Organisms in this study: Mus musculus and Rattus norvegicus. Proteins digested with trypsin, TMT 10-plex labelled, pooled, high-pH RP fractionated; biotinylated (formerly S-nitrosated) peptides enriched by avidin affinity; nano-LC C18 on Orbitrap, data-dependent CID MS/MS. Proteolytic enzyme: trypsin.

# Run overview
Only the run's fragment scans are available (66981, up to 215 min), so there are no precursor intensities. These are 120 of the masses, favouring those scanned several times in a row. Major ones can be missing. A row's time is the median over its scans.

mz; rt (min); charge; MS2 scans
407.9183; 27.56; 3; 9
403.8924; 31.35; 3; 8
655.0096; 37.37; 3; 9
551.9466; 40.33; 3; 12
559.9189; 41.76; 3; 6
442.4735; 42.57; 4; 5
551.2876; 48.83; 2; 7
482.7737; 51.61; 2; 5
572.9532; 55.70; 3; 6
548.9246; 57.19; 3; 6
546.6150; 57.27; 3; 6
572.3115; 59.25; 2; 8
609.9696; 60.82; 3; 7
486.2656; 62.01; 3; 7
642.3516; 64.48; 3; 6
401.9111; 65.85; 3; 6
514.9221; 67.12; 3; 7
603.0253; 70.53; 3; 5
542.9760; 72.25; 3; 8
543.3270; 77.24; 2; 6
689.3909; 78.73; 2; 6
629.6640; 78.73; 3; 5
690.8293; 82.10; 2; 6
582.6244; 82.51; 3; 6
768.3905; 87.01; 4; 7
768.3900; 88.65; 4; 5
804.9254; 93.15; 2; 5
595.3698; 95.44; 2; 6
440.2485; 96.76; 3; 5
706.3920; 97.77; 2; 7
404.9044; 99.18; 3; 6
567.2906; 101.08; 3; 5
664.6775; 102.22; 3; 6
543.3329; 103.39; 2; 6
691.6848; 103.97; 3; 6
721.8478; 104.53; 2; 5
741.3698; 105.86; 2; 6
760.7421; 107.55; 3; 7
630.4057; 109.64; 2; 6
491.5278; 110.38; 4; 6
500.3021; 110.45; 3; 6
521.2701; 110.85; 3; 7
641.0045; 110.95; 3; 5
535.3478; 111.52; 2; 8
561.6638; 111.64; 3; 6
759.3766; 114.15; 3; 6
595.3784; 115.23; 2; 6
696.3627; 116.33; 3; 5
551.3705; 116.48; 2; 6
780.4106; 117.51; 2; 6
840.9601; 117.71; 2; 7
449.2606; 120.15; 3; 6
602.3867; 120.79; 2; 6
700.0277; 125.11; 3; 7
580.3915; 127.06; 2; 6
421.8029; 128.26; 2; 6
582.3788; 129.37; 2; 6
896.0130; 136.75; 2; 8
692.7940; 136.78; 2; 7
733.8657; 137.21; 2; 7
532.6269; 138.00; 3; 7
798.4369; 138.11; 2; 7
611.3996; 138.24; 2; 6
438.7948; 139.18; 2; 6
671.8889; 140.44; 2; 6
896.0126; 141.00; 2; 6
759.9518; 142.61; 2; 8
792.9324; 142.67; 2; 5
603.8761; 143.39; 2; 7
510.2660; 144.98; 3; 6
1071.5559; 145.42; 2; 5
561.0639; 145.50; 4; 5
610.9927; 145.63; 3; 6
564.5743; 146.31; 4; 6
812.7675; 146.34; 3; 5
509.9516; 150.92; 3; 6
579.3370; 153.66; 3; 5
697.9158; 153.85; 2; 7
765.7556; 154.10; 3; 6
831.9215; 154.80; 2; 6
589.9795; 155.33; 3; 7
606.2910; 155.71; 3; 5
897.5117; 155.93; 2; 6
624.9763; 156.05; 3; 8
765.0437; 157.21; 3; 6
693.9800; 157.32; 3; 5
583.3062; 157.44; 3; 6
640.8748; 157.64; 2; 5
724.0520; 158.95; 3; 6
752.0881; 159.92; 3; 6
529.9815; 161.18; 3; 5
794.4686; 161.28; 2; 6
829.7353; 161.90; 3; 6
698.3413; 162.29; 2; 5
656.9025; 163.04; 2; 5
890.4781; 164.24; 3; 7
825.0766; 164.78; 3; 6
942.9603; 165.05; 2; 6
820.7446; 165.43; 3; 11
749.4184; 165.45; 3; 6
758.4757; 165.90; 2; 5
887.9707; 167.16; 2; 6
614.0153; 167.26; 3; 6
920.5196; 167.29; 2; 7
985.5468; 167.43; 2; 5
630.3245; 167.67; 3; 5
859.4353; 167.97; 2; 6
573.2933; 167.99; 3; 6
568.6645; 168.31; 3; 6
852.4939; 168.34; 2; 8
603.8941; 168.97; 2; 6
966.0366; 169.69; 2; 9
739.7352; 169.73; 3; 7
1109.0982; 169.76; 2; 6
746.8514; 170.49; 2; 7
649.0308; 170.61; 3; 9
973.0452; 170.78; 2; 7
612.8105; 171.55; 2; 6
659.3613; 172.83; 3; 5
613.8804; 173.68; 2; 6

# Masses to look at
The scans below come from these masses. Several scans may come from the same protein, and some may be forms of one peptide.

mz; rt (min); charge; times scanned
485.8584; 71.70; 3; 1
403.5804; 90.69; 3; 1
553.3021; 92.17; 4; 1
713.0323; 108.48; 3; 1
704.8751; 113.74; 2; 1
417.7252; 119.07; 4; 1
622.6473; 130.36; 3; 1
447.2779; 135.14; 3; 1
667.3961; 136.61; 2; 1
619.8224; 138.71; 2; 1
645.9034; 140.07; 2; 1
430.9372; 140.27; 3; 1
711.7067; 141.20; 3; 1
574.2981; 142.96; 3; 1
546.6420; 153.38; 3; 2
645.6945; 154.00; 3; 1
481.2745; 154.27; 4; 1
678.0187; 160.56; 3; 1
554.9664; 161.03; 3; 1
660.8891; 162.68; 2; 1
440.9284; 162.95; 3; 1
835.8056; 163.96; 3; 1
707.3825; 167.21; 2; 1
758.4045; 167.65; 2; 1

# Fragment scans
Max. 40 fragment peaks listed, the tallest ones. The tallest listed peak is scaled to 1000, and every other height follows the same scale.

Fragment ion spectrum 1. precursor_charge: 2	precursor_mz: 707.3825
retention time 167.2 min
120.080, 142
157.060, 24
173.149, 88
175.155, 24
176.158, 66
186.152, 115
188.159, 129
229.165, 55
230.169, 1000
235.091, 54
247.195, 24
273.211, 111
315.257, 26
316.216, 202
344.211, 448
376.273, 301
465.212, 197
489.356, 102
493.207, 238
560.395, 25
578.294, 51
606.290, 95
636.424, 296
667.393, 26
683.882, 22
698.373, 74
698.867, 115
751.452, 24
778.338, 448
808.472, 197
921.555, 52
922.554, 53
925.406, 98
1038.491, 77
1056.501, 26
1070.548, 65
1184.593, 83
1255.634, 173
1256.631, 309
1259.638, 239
Call: (tmt)-NC(mmts)IGDFLK(tmt) (almost certain)
From: Cullin-associated NEDD8-dissociated protein 1 (Cand1, P97536, Rattus norvegicus)
Interpreted peaks: 120.080 F immonium, 230.169 intact tag, 316.216 a1, 344.211 b1, 376.273 y1, 465.212 a2, 489.356 y2, 493.207 b2, 578.294 a3, 606.290 b3, 636.424 y3, 698.373 p-H2O++, 698.867 p-NH3++, 751.452 y4, 778.338 b5, 808.472 y5, 921.555 y6, 922.554 y6 isotope, 925.406 b6, 1038.491 b7, 1070.548 y7

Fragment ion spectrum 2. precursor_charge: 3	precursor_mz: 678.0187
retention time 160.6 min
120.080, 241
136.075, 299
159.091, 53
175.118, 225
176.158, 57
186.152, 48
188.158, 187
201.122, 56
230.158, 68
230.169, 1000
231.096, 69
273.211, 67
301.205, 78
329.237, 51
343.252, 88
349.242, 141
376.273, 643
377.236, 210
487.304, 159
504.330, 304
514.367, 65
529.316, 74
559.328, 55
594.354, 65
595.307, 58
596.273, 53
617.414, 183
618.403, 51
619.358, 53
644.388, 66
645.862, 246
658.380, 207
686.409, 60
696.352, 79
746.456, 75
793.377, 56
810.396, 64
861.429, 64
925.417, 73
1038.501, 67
Call: (tmt)-FM(ox)ATNDLM(ox)TELQK(tmt) (almost certain)
From: Cullin-associated NEDD8-dissociated protein 1 (Cand1, P97536, Rattus norvegicus)
Interpreted peaks: 120.080 F immonium, 230.169 intact tag, 231.096 internal TE, 349.242 a1, 376.273 y1, 377.236 b1, 487.304 y2-NH3, 504.330 y2, 595.307 b3, 617.414 y3, 696.352 b4, 746.456 y4, 810.396 b5, 861.429 b6-CH4SO, 925.417 b6, 1038.501 b7

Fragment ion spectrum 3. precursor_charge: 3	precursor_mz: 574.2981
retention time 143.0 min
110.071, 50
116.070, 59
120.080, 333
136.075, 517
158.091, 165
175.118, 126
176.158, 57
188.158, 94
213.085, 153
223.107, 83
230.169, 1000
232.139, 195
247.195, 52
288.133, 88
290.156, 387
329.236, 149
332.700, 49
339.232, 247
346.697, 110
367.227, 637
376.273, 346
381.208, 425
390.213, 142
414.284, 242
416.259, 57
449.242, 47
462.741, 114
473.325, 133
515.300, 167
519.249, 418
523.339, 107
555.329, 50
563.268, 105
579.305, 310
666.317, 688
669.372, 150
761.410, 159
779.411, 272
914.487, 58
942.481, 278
Call: (tmt)-HPDISYIFGTEGR (almost certain)
From: Nuclear pore complex protein Nup107 (Nup107, P52590, Rattus norvegicus)
Interpreted peaks: 110.071 H immonium, 120.080 F immonium, 136.075 Y immonium, 158.091 y1-NH3, 175.118 y1, 213.085 internal PD, 223.107 y4-NH3++, 230.169 intact tag, 232.139 y2, 290.156 b3++, 339.232 a1, 346.697 b4++, 367.227 b1, 381.208 b5-H2O++, 390.213 b5++, 462.741 b6-H2O++, 519.249 y5, 579.305 b3, 666.317 y6, 761.410 b5-H2O, 914.487 a6, 942.481 b6

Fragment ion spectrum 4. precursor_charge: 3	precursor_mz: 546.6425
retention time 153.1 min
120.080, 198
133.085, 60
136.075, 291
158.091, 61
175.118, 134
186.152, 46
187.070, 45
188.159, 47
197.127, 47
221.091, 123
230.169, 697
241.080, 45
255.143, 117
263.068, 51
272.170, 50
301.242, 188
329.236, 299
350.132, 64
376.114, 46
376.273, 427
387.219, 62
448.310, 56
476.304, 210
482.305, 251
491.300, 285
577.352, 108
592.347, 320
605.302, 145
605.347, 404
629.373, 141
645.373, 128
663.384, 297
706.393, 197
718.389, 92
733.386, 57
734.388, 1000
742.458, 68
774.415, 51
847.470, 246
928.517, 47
Call: (tmt)-VFEELQATDK(tmt) (almost certain)
From: Nuclear pore complex protein Nup107 (Nup107, P52590, Rattus norvegicus)
Interpreted peaks: 120.080 F immonium, 230.169 intact tag, 301.242 a1, 329.236 b1, 376.273 y1, 387.219 y5-H2O++, 448.310 a2, 476.304 b2, 491.300 y2, 577.352 a3, 592.347 y3, 605.347 b3, 645.373 y4-H2O, 663.384 y4, 706.393 a4, 734.388 b4, 774.415 y5-NH3, 847.470 b5

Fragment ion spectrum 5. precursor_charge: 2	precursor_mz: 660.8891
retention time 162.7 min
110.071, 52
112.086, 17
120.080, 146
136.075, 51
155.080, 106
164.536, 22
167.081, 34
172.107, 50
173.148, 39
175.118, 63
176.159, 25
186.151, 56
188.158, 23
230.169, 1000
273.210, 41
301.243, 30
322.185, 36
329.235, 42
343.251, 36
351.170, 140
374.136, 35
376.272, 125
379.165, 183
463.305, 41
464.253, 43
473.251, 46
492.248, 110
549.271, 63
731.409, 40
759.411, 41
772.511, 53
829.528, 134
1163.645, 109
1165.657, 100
Call: (tmt)-C(mmts)LGPLVSK(tmt) (almost certain)
From: Cullin-associated NEDD8-dissociated protein 1 (Cand1, P97536, Rattus norvegicus)
Interpreted peaks: 230.169 intact tag, 351.170 a1, 376.272 y1, 379.165 b1, 463.305 y2, 464.253 a2, 492.248 b2, 549.271 b3, 731.409 a5, 759.411 b5, 772.511 y5, 829.528 y6

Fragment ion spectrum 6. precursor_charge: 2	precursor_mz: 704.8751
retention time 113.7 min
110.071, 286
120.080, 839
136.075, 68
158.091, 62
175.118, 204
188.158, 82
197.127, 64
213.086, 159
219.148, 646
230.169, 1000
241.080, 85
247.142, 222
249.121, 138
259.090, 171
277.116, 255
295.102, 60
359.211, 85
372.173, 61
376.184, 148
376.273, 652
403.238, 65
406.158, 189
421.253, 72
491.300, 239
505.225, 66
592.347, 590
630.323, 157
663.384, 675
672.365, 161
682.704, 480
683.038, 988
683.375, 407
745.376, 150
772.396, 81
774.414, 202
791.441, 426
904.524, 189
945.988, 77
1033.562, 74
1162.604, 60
Against scan 4, the neutral mass is about 229.17 Da lighter. The peaks in common include scan 4's y1, y2, y3 and y4. Shifted by that mass: scan 4's b3 to 376.184, b4 to 505.225.
Call: VFEELQATDK(tmt) (almost certain)
From: Nuclear pore complex protein Nup107 (Nup107, P52590, Rattus norvegicus)
Interpreted peaks: 120.080 F immonium, 219.148 a2, 230.169 intact tag, 241.080 internal EE-H2O, 247.142 b2, 249.121 internal FE-CO, 259.090 internal EE, 277.116 internal FE, 372.173 internal EEL, 376.184 b3, 376.273 y1, 406.158 internal FEE, 491.300 y2, 505.225 b4, 592.347 y3, 663.384 y4, 774.414 y5-NH3, 791.441 y5, 904.524 y6, 1033.562 y7, 1162.604 y8

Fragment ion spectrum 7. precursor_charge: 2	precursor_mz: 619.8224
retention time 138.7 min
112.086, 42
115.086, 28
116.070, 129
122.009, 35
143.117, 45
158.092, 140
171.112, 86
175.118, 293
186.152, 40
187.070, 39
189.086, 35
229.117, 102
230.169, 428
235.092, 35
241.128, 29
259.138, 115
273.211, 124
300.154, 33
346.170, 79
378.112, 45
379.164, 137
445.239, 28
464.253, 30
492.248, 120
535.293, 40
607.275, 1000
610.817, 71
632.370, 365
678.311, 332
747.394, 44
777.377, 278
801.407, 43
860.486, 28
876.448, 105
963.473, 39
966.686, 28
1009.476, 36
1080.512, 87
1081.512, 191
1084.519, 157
Call: (tmt)-C(mmts)LDAVVSTR (almost certain)
From: Cullin-associated NEDD8-dissociated protein 1 (Cand1, P97536, Rattus norvegicus)
Interpreted peaks: 112.086 R-NH3 immonium, 143.117 internal AV-CO, 158.092 y1-NH3, 171.112 internal AV, 175.118 y1, 187.070 internal DA, 189.086 internal ST, 229.117 internal LD, 230.169 intact tag, 259.138 y2-NH3, 300.154 internal LDA, 346.170 y3-NH3, 379.164 b1, 445.239 y4-NH3, 464.253 a2, 492.248 b2, 607.275 b3, 610.817 p-H2O++, 632.370 y6, 678.311 b4, 747.394 y7, 777.377 b5, 860.486 y8, 876.448 b6, 963.473 b7

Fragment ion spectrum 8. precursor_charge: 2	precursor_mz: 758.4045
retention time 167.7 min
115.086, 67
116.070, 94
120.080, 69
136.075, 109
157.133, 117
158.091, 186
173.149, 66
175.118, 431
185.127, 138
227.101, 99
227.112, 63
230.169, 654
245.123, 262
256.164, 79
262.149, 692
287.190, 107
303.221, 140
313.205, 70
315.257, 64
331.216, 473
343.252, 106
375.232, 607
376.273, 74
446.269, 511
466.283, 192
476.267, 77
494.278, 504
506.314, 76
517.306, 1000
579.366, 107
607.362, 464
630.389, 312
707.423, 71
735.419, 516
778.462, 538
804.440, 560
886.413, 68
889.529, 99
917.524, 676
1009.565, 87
Call: (tmt)-TYIQC(mmts)IAAISR isolated at M+2 (almost certain)
From: Cullin-associated NEDD8-dissociated protein 1 (Cand1, P97536, Rattus norvegicus)
Interpreted peaks: 136.075 Y immonium, 157.133 internal IA-CO, 158.091 y1-NH3, 175.118 y1, 185.127 internal IA, 230.169 intact tag, 245.123 y2-NH3, 256.164 internal IAA, 262.149 y2, 303.221 a1, 331.216 b1, 375.232 y3, 446.269 y4, 466.283 a2, 476.267 b2-H2O, 494.278 b2, 517.306 y5, 579.366 a3, 607.362 b3, 630.389 y6, 707.423 a4, 735.419 b4

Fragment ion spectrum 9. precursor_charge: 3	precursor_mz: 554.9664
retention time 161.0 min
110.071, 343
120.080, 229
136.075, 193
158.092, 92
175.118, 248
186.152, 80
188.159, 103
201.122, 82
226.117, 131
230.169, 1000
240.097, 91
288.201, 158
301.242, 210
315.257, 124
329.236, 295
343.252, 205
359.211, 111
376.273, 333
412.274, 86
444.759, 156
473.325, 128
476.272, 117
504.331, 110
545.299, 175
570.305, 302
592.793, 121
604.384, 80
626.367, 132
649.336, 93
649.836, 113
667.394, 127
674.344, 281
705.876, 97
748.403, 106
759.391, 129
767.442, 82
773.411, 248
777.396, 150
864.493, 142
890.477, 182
Call: (tmt)-VM(ox)VDSLVEQEIR (almost certain)
From: Nuclear pore complex protein Nup107 (Nup107, P52590, Rattus norvegicus)
Interpreted peaks: 158.092 y1-NH3, 175.118 y1, 230.169 intact tag, 288.201 y2, 301.242 a1, 329.236 b1, 412.274 b2-CH4SO, 476.272 b2, 545.299 y4, 626.367 b4-CH4SO, 674.344 y5, 759.391 b5-H2O, 773.411 y6, 777.396 b5, 890.477 b6

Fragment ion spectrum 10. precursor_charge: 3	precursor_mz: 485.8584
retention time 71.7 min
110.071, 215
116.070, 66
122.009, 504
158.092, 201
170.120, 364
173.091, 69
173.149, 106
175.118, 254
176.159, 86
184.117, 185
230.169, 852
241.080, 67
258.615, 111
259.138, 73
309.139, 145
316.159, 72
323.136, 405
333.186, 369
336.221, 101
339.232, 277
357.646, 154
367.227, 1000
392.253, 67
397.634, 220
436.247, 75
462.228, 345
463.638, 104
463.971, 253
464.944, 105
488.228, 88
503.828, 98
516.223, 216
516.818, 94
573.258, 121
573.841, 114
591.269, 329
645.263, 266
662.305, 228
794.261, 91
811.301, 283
Call: (tmt)-HC(mmts)EC(mmts)AEEGTR (almost certain)
From: Cullin-associated NEDD8-dissociated protein 1 (Cand1, P97536, Rattus norvegicus)
Interpreted peaks: 110.071 H immonium, 158.092 y1-NH3, 175.118 y1, 184.117 b1++, 230.169 intact tag, 258.615 b2++, 259.138 y2-NH3, 316.159 y3-NH3, 323.136 b3++, 333.186 y3, 339.232 a1, 367.227 b1, 397.634 b4++, 462.228 y4, 488.228 a2, 516.223 b2, 573.258 y5-H2O, 591.269 y5, 645.263 b3, 662.305 y6, 794.261 b4, 811.301 y7

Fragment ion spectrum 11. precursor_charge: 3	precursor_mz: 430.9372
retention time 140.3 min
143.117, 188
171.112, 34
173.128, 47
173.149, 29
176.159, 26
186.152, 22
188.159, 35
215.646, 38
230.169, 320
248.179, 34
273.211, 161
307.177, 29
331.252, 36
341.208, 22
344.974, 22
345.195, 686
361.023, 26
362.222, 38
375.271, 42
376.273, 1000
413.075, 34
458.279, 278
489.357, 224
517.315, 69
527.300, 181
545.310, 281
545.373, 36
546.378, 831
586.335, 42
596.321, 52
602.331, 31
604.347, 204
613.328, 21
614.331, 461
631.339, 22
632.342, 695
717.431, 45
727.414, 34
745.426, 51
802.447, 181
Call: (tmt)-DISSIGLK(tmt) (almost certain)
From: Cullin-associated NEDD8-dissociated protein 1 (Cand1, P97536, Rattus norvegicus)
Interpreted peaks: 143.117 internal IG-CO, 171.112 internal IG, 230.169 intact tag, 345.195 b1, 376.273 y1, 458.279 b2, 489.357 y2, 517.315 a3, 527.300 b3-H2O, 545.310 b3, 546.378 y3, 604.347 a4, 614.331 b4-H2O, 632.342 b4, 717.431 a5, 727.414 b5-H2O, 745.426 b5, 802.447 b6

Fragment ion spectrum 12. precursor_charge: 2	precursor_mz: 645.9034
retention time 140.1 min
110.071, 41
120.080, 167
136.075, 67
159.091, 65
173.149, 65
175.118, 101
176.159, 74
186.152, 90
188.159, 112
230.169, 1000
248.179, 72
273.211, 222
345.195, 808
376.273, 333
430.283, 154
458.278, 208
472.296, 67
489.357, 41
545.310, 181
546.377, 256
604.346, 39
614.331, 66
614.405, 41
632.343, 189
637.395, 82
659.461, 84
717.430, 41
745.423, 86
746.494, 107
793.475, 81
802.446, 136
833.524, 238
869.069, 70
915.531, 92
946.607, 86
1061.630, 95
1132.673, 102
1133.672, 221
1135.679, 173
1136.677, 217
The same neutral mass as scan 11, in a different charge state and at about the same time. Shared peaks include that scan's b2, b3, b4, b5, b6, y1, y2 and y3.
Call: (tmt)-DISSIGLK(tmt) (almost certain)
From: Cullin-associated NEDD8-dissociated protein 1 (Cand1, P97536, Rattus norvegicus)
Interpreted peaks: 230.169 intact tag, 345.195 b1, 376.273 y1, 430.283 a2, 458.278 b2, 489.357 y2, 545.310 b3, 546.377 y3, 604.346 a4, 614.331 b4-H2O, 632.343 b4, 659.461 y4, 717.430 a5, 745.423 b5, 746.494 y5, 802.446 b6, 833.524 y6, 915.531 b7, 946.607 y7

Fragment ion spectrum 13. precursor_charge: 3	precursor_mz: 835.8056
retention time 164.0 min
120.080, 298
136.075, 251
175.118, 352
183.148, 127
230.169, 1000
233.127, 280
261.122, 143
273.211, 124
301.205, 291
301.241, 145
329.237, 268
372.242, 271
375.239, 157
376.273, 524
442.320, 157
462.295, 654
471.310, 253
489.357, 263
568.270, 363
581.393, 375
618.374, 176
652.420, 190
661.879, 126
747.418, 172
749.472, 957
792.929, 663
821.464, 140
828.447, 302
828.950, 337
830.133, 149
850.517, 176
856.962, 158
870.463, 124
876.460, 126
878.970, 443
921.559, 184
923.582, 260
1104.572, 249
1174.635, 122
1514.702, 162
Call: (tmt)-VIRPLDQPSSFDATPYIK(tmt) (almost certain)
From: Cullin-associated NEDD8-dissociated protein 1 (Cand1, P97536, Rattus norvegicus)
Interpreted peaks: 120.080 F immonium, 136.075 Y immonium, 230.169 intact tag, 233.127 internal PY-CO, 261.122 internal PY, 301.241 a1, 329.237 b1, 375.239 y4++, 376.273 y1, 442.320 b2, 462.295 b6++, 489.357 y2, 581.393 b3-NH3, 652.420 y3, 661.879 b10++, 749.472 y4, 792.929 b12++, 828.447 b13++, 828.950 b13++ isotope, 830.133 p-NH3+++, 850.517 y5, 870.463 b14-NH3++, 878.970 b14++, 921.559 y6, 923.582 b6

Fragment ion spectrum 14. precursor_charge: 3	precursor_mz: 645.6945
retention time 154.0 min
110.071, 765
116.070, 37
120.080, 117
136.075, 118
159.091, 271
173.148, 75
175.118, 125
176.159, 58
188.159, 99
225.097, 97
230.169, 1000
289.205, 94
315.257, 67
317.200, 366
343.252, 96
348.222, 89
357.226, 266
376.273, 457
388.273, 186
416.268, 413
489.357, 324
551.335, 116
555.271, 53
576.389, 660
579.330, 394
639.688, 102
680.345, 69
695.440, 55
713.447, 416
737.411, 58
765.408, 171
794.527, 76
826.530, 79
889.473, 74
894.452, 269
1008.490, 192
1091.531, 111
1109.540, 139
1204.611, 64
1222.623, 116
Call: (tmt)-SVYWENTLHSLK(tmt) (almost certain)
From: Nuclear pore complex protein Nup107 (Nup107, P52590, Rattus norvegicus)
Interpreted peaks: 110.071 H immonium, 136.075 Y immonium, 159.091 W immonium, 225.097 internal HS, 230.169 intact tag, 289.205 a1, 317.200 b1, 348.222 y4-H2O++, 357.226 y4++, 376.273 y1, 388.273 a2, 416.268 b2, 489.357 y2, 551.335 a3, 576.389 y3, 579.330 b3, 639.688 p-H2O+++, 680.345 b9++, 695.440 y4-H2O, 713.447 y4, 737.411 a4, 765.408 b4, 826.530 y5, 894.452 b5, 1008.490 b6, 1091.531 b7-H2O, 1109.540 b7, 1204.611 b8-H2O, 1222.623 b8

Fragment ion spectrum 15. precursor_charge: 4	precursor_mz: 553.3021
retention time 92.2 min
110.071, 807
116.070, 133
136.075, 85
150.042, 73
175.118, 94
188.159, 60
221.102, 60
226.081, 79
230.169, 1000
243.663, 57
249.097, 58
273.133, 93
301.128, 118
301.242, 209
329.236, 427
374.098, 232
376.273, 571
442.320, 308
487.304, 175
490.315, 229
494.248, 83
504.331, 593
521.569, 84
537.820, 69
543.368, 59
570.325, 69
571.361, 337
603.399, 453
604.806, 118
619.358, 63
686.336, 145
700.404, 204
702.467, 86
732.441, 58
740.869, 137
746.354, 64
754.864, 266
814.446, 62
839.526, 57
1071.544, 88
Call: (tmt)-VLEENQEHYHVVQK(tmt) (almost certain)
From: Nuclear pore complex protein Nup107 (Nup107, P52590, Rattus norvegicus)
Interpreted peaks: 110.071 H immonium, 136.075 Y immonium, 230.169 intact tag, 273.133 internal HY-CO, 301.128 internal HY, 301.242 a1, 329.236 b1, 376.273 y1, 442.320 b2, 487.304 y2-NH3, 504.331 y2, 543.368 a3, 570.325 y7++, 571.361 b3, 603.399 y3, 604.806 b8++, 686.336 b9++, 700.404 b4, 702.467 y4, 746.354 b10-NH3++, 754.864 b10++, 814.446 b5, 839.526 y5, 1071.544 b7

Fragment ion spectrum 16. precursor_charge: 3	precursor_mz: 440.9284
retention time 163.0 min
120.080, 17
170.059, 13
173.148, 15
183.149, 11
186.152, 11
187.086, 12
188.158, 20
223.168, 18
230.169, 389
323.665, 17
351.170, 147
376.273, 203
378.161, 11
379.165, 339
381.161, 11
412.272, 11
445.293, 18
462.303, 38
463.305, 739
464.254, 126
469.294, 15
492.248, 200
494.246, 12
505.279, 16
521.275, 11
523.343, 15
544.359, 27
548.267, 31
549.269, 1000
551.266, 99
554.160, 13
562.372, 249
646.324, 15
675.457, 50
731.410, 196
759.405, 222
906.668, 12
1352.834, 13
Same neutral mass as scan 5, in a different charge state and at about the same time. Shared peaks include that scan's b1, b2, b3, b5, y1 and y2.
Call: (tmt)-C(mmts)LGPLVSK(tmt) (almost certain)
From: Cullin-associated NEDD8-dissociated protein 1 (Cand1, P97536, Rattus norvegicus)
Interpreted peaks: 230.169 intact tag, 351.170 a1, 376.273 y1, 379.165 b1, 445.293 y2-H2O, 463.305 y2, 464.254 a2, 492.248 b2, 521.275 a3, 544.359 y3-H2O, 549.269 b3, 562.372 y3, 646.324 b4, 675.457 y4, 731.410 a5, 759.405 b5

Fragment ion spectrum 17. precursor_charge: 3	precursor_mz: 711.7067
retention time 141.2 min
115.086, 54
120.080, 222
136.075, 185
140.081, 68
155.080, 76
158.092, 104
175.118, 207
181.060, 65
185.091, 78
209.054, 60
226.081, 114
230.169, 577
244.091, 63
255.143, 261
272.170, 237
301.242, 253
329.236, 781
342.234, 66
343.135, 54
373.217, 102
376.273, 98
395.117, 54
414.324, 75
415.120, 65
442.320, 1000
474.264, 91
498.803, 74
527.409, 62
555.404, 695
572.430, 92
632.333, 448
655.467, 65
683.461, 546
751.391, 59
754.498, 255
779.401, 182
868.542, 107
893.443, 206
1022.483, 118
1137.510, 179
Call: (tmt)-VLIQANQDENFGTTTPR (almost certain)
From: Nuclear pore complex protein Nup107 (Nup107, P52590, Rattus norvegicus)
Interpreted peaks: 120.080 F immonium, 158.092 y1-NH3, 175.118 y1, 230.169 intact tag, 244.091 internal QD, 255.143 y2-NH3, 272.170 y2, 301.242 a1, 329.236 b1, 373.217 y3, 414.324 a2, 442.320 b2, 474.264 y4, 527.409 a3, 555.404 b3, 632.333 y6, 655.467 a4, 683.461 b4, 754.498 b5, 779.401 y7, 868.542 b6, 893.443 y8, 1022.483 y9, 1137.510 y10

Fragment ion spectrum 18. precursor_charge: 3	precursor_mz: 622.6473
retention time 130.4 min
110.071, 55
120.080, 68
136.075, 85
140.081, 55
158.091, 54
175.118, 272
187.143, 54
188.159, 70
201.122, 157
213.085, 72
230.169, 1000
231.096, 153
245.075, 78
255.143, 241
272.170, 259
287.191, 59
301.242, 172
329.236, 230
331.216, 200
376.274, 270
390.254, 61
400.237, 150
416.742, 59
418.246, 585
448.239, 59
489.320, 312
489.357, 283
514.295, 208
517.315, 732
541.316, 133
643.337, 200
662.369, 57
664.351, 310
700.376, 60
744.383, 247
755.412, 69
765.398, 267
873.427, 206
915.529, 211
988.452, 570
Call: (tmt)-TSVM(ox)TLDETEELPR (almost certain)
From: Nuclear pore complex protein Nup107 (Nup107, P52590, Rattus norvegicus)
Interpreted peaks: 158.091 y1-NH3, 175.118 y1, 213.085 internal ET-H2O, 230.169 intact tag, 231.096 internal ET, 245.075 internal DE, 255.143 y2-NH3, 272.170 y2, 331.216 b1, 390.254 a2, 400.237 b2-H2O, 418.246 b2, 489.320 a3, 514.295 y4, 517.315 b3, 643.337 y5, 664.351 b4, 744.383 y6, 765.398 b5, 873.427 y7, 988.452 y8

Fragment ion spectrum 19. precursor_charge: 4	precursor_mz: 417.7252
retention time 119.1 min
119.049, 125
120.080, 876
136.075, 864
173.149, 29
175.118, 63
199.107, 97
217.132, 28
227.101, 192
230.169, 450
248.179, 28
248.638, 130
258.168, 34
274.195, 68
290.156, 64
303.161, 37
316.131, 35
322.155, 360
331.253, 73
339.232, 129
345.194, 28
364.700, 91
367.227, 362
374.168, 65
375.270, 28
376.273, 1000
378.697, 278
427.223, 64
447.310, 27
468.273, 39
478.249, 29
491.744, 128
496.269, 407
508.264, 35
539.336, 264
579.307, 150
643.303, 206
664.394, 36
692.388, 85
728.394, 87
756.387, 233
Call: (tmt)-HEM(ox)LPEFYK(tmt) (almost certain)
From: Cullin-associated NEDD8-dissociated protein 1 (Cand1, P97536, Rattus norvegicus)
Interpreted peaks: 120.080 F immonium, 136.075 Y immonium, 199.107 internal PE-CO, 227.101 internal PE, 230.169 intact tag, 248.638 b2++, 322.155 b3++, 339.232 a1, 367.227 b1, 374.168 internal PEF, 376.273 y1, 378.697 b4++, 427.223 b5++, 468.273 a2, 491.744 b6++, 496.269 b2, 539.336 y2, 579.307 b3-CH4SO, 643.303 b3, 692.388 b4-CH4SO, 728.394 a4, 756.387 b4

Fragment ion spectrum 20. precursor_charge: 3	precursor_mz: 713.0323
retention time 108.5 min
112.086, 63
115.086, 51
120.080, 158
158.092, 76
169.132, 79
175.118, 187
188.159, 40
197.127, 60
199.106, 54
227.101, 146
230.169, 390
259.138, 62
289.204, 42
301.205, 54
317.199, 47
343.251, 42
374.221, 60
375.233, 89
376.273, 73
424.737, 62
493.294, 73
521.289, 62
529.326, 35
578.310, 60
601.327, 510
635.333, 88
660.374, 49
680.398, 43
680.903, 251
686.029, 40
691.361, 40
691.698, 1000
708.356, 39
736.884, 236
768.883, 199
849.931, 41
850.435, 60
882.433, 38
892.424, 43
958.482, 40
Call: (tmt)-SGFGGM(ox)SSPVIRDPEVTR (highly likely)
From: Nuclear pore complex protein Nup107 (Nup107, P52590, Rattus norvegicus)
Interpreted peaks: 112.086 R-NH3 immonium, 120.080 F immonium, 158.092 y1-NH3, 175.118 y1, 230.169 intact tag, 259.138 y2-NH3, 289.204 a1, 317.199 b1, 374.221 b2, 375.233 y3, 493.294 a3, 521.289 b3, 578.310 b4, 601.327 y5, 635.333 b5, 691.698 p-CH4SO+++, 768.883 b13++, 850.435 y16-CH4SO++, 882.433 y16++

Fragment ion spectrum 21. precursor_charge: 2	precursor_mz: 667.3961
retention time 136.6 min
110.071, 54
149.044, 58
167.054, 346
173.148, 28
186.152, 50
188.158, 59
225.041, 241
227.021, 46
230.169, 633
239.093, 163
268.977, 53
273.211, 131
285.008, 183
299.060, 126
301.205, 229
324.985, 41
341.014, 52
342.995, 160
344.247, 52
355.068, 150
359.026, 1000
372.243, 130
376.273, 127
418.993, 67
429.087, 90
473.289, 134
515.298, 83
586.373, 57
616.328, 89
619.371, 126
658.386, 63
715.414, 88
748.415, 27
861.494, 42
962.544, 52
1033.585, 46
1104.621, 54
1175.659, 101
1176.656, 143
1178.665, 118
Call: (tmt)-AATLEGWK(tmt) (almost certain)
From: Nuclear pore complex protein Nup107 (Nup107, P52590, Rattus norvegicus)
Interpreted peaks: 230.169 intact tag, 273.211 a1, 301.205 b1, 344.247 a2, 372.243 b2, 376.273 y1, 473.289 b3, 586.373 b4, 619.371 y3, 658.386 p-H2O++, 715.414 b5, 748.415 y4, 861.494 y5, 962.544 y6, 1033.585 y7

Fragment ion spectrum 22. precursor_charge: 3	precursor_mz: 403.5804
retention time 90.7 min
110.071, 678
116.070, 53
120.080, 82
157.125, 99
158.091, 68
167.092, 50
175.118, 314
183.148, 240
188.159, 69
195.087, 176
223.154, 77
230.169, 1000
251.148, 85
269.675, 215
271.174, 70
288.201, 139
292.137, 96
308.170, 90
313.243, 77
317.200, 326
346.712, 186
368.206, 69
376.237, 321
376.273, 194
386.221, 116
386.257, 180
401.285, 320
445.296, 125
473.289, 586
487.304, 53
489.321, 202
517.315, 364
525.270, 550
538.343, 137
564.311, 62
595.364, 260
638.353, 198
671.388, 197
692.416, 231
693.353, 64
Call: (tmt)-SSLPGHLLR (almost certain)
From: Nuclear pore complex protein Nup107 (Nup107, P52590, Rattus norvegicus)
Interpreted peaks: 110.071 H immonium, 158.091 y1-NH3, 167.092 internal GH-CO, 175.118 y1, 195.087 internal GH, 223.154 internal HL-CO, 230.169 intact tag, 251.148 internal HL, 269.675 y4++, 271.174 y2-NH3, 288.201 y2, 292.137 internal PGH, 308.170 internal GHL, 317.200 b1, 346.712 y6++, 376.237 a2, 386.221 b2-H2O, 401.285 y3, 489.321 a3, 517.315 b3, 538.343 y4, 595.364 y5, 671.388 b5, 692.416 y6

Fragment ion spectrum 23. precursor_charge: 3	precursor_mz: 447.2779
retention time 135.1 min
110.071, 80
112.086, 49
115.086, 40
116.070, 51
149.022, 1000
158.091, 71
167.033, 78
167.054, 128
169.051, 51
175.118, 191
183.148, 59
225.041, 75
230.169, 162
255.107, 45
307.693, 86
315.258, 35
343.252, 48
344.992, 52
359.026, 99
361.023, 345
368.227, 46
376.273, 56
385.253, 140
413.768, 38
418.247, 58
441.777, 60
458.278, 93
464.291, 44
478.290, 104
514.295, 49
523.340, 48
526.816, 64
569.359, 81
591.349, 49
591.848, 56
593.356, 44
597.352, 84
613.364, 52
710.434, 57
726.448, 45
Call: (tmt)-LDRLVEPLR (almost certain)
From: Cullin-associated NEDD8-dissociated protein 1 (Cand1, P97536, Rattus norvegicus)
Interpreted peaks: 112.086 R-NH3 immonium, 158.091 y1-NH3, 175.118 y1, 230.169 intact tag, 307.693 b3++, 315.258 a1, 343.252 b1, 368.227 y3-NH3, 385.253 y3, 413.768 b5++, 441.777 y7++, 458.278 b2, 478.290 b6++, 514.295 y4, 526.816 b7++, 597.352 b3-NH3, 613.364 y5, 710.434 b4-NH3, 726.448 y6

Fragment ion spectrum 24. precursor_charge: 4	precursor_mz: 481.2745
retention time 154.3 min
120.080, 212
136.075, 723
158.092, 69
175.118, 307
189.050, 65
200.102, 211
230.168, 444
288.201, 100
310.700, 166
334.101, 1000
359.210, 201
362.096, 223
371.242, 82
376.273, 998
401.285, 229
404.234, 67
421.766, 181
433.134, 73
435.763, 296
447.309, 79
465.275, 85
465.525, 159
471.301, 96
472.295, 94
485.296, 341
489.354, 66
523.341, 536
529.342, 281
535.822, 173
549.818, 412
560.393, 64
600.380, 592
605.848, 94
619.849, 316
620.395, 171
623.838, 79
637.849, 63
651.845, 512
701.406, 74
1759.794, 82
Call: (tmt)-ELIREVEM(ox)GPFK(tmt) (almost certain)
From: Cullin-associated NEDD8-dissociated protein 1 (Cand1, P97536, Rattus norvegicus)
Interpreted peaks: 120.080 F immonium, 230.168 intact tag, 310.700 y3++, 359.210 b1, 371.242 b4++, 376.273 y1, 435.763 b5++, 465.275 p-CH4SO++++, 465.525 p-CH4SO++++ isotope, 472.295 b2, 485.296 b6++, 523.341 y2, 549.818 b7++, 620.395 y3, 651.845 b9++

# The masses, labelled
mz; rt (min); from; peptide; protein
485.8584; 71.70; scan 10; (tmt)-HC(mmts)EC(mmts)AEEGTR; Cand1
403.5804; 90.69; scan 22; (tmt)-SSLPGHLLR; Nup107
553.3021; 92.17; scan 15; (tmt)-VLEENQEHYHVVQK(tmt); Nup107
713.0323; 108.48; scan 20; (tmt)-SGFGGM(ox)SSPVIRDPEVTR; Nup107
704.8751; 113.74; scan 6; VFEELQATDK(tmt); Nup107
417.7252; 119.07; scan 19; (tmt)-HEM(ox)LPEFYK(tmt); Cand1
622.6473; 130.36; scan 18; (tmt)-TSVM(ox)TLDETEELPR; Nup107
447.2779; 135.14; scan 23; (tmt)-LDRLVEPLR; Cand1
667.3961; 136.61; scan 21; (tmt)-AATLEGWK(tmt); Nup107
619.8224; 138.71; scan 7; (tmt)-C(mmts)LDAVVSTR; Cand1
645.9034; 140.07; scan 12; (tmt)-DISSIGLK(tmt); Cand1
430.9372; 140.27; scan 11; (tmt)-DISSIGLK(tmt); Cand1
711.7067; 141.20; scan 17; (tmt)-VLIQANQDENFGTTTPR; Nup107
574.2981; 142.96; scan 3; (tmt)-HPDISYIFGTEGR; Nup107
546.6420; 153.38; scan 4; (tmt)-VFEELQATDK(tmt); Nup107
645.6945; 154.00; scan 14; (tmt)-SVYWENTLHSLK(tmt); Nup107
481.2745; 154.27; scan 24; (tmt)-ELIREVEM(ox)GPFK(tmt); Cand1
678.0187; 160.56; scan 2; (tmt)-FM(ox)ATNDLM(ox)TELQK(tmt); Cand1
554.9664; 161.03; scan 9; (tmt)-VM(ox)VDSLVEQEIR; Nup107
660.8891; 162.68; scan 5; (tmt)-C(mmts)LGPLVSK(tmt); Cand1
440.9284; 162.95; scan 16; (tmt)-C(mmts)LGPLVSK(tmt); Cand1
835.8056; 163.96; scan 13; (tmt)-VIRPLDQPSSFDATPYIK(tmt); Cand1
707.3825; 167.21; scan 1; (tmt)-NC(mmts)IGDFLK(tmt); Cand1
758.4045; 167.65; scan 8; (tmt)-TYIQC(mmts)IAAISR isolated at M+2; Cand1

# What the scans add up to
- Scans 1, 2, 5, 7, 8, 10, 11, 12, 13, 16, 19, 23 and 24: 11 peptides of Cullin-associated NEDD8-dissociated protein 1 (Cand1, P97536, Rattus norvegicus). These scans cover residues 24-36, 71-78, 104-111, 233-243, 356-373, 549-566, 939-948, 1006-1013, 1061-1072 and 1142-1150 of its 1230 residues.
- Scans 3, 4, 6, 9, 14, 15, 17, 18, 20, 21 and 22: 10 peptides of Nuclear pore complex protein Nup107 (Nup107, P52590, Rattus norvegicus). These scans cover residues 4-21, 32-48, 73-85, 295-306, 376-383, 456-481, 493-502, 505-518 and 541-549 of its 926 residues.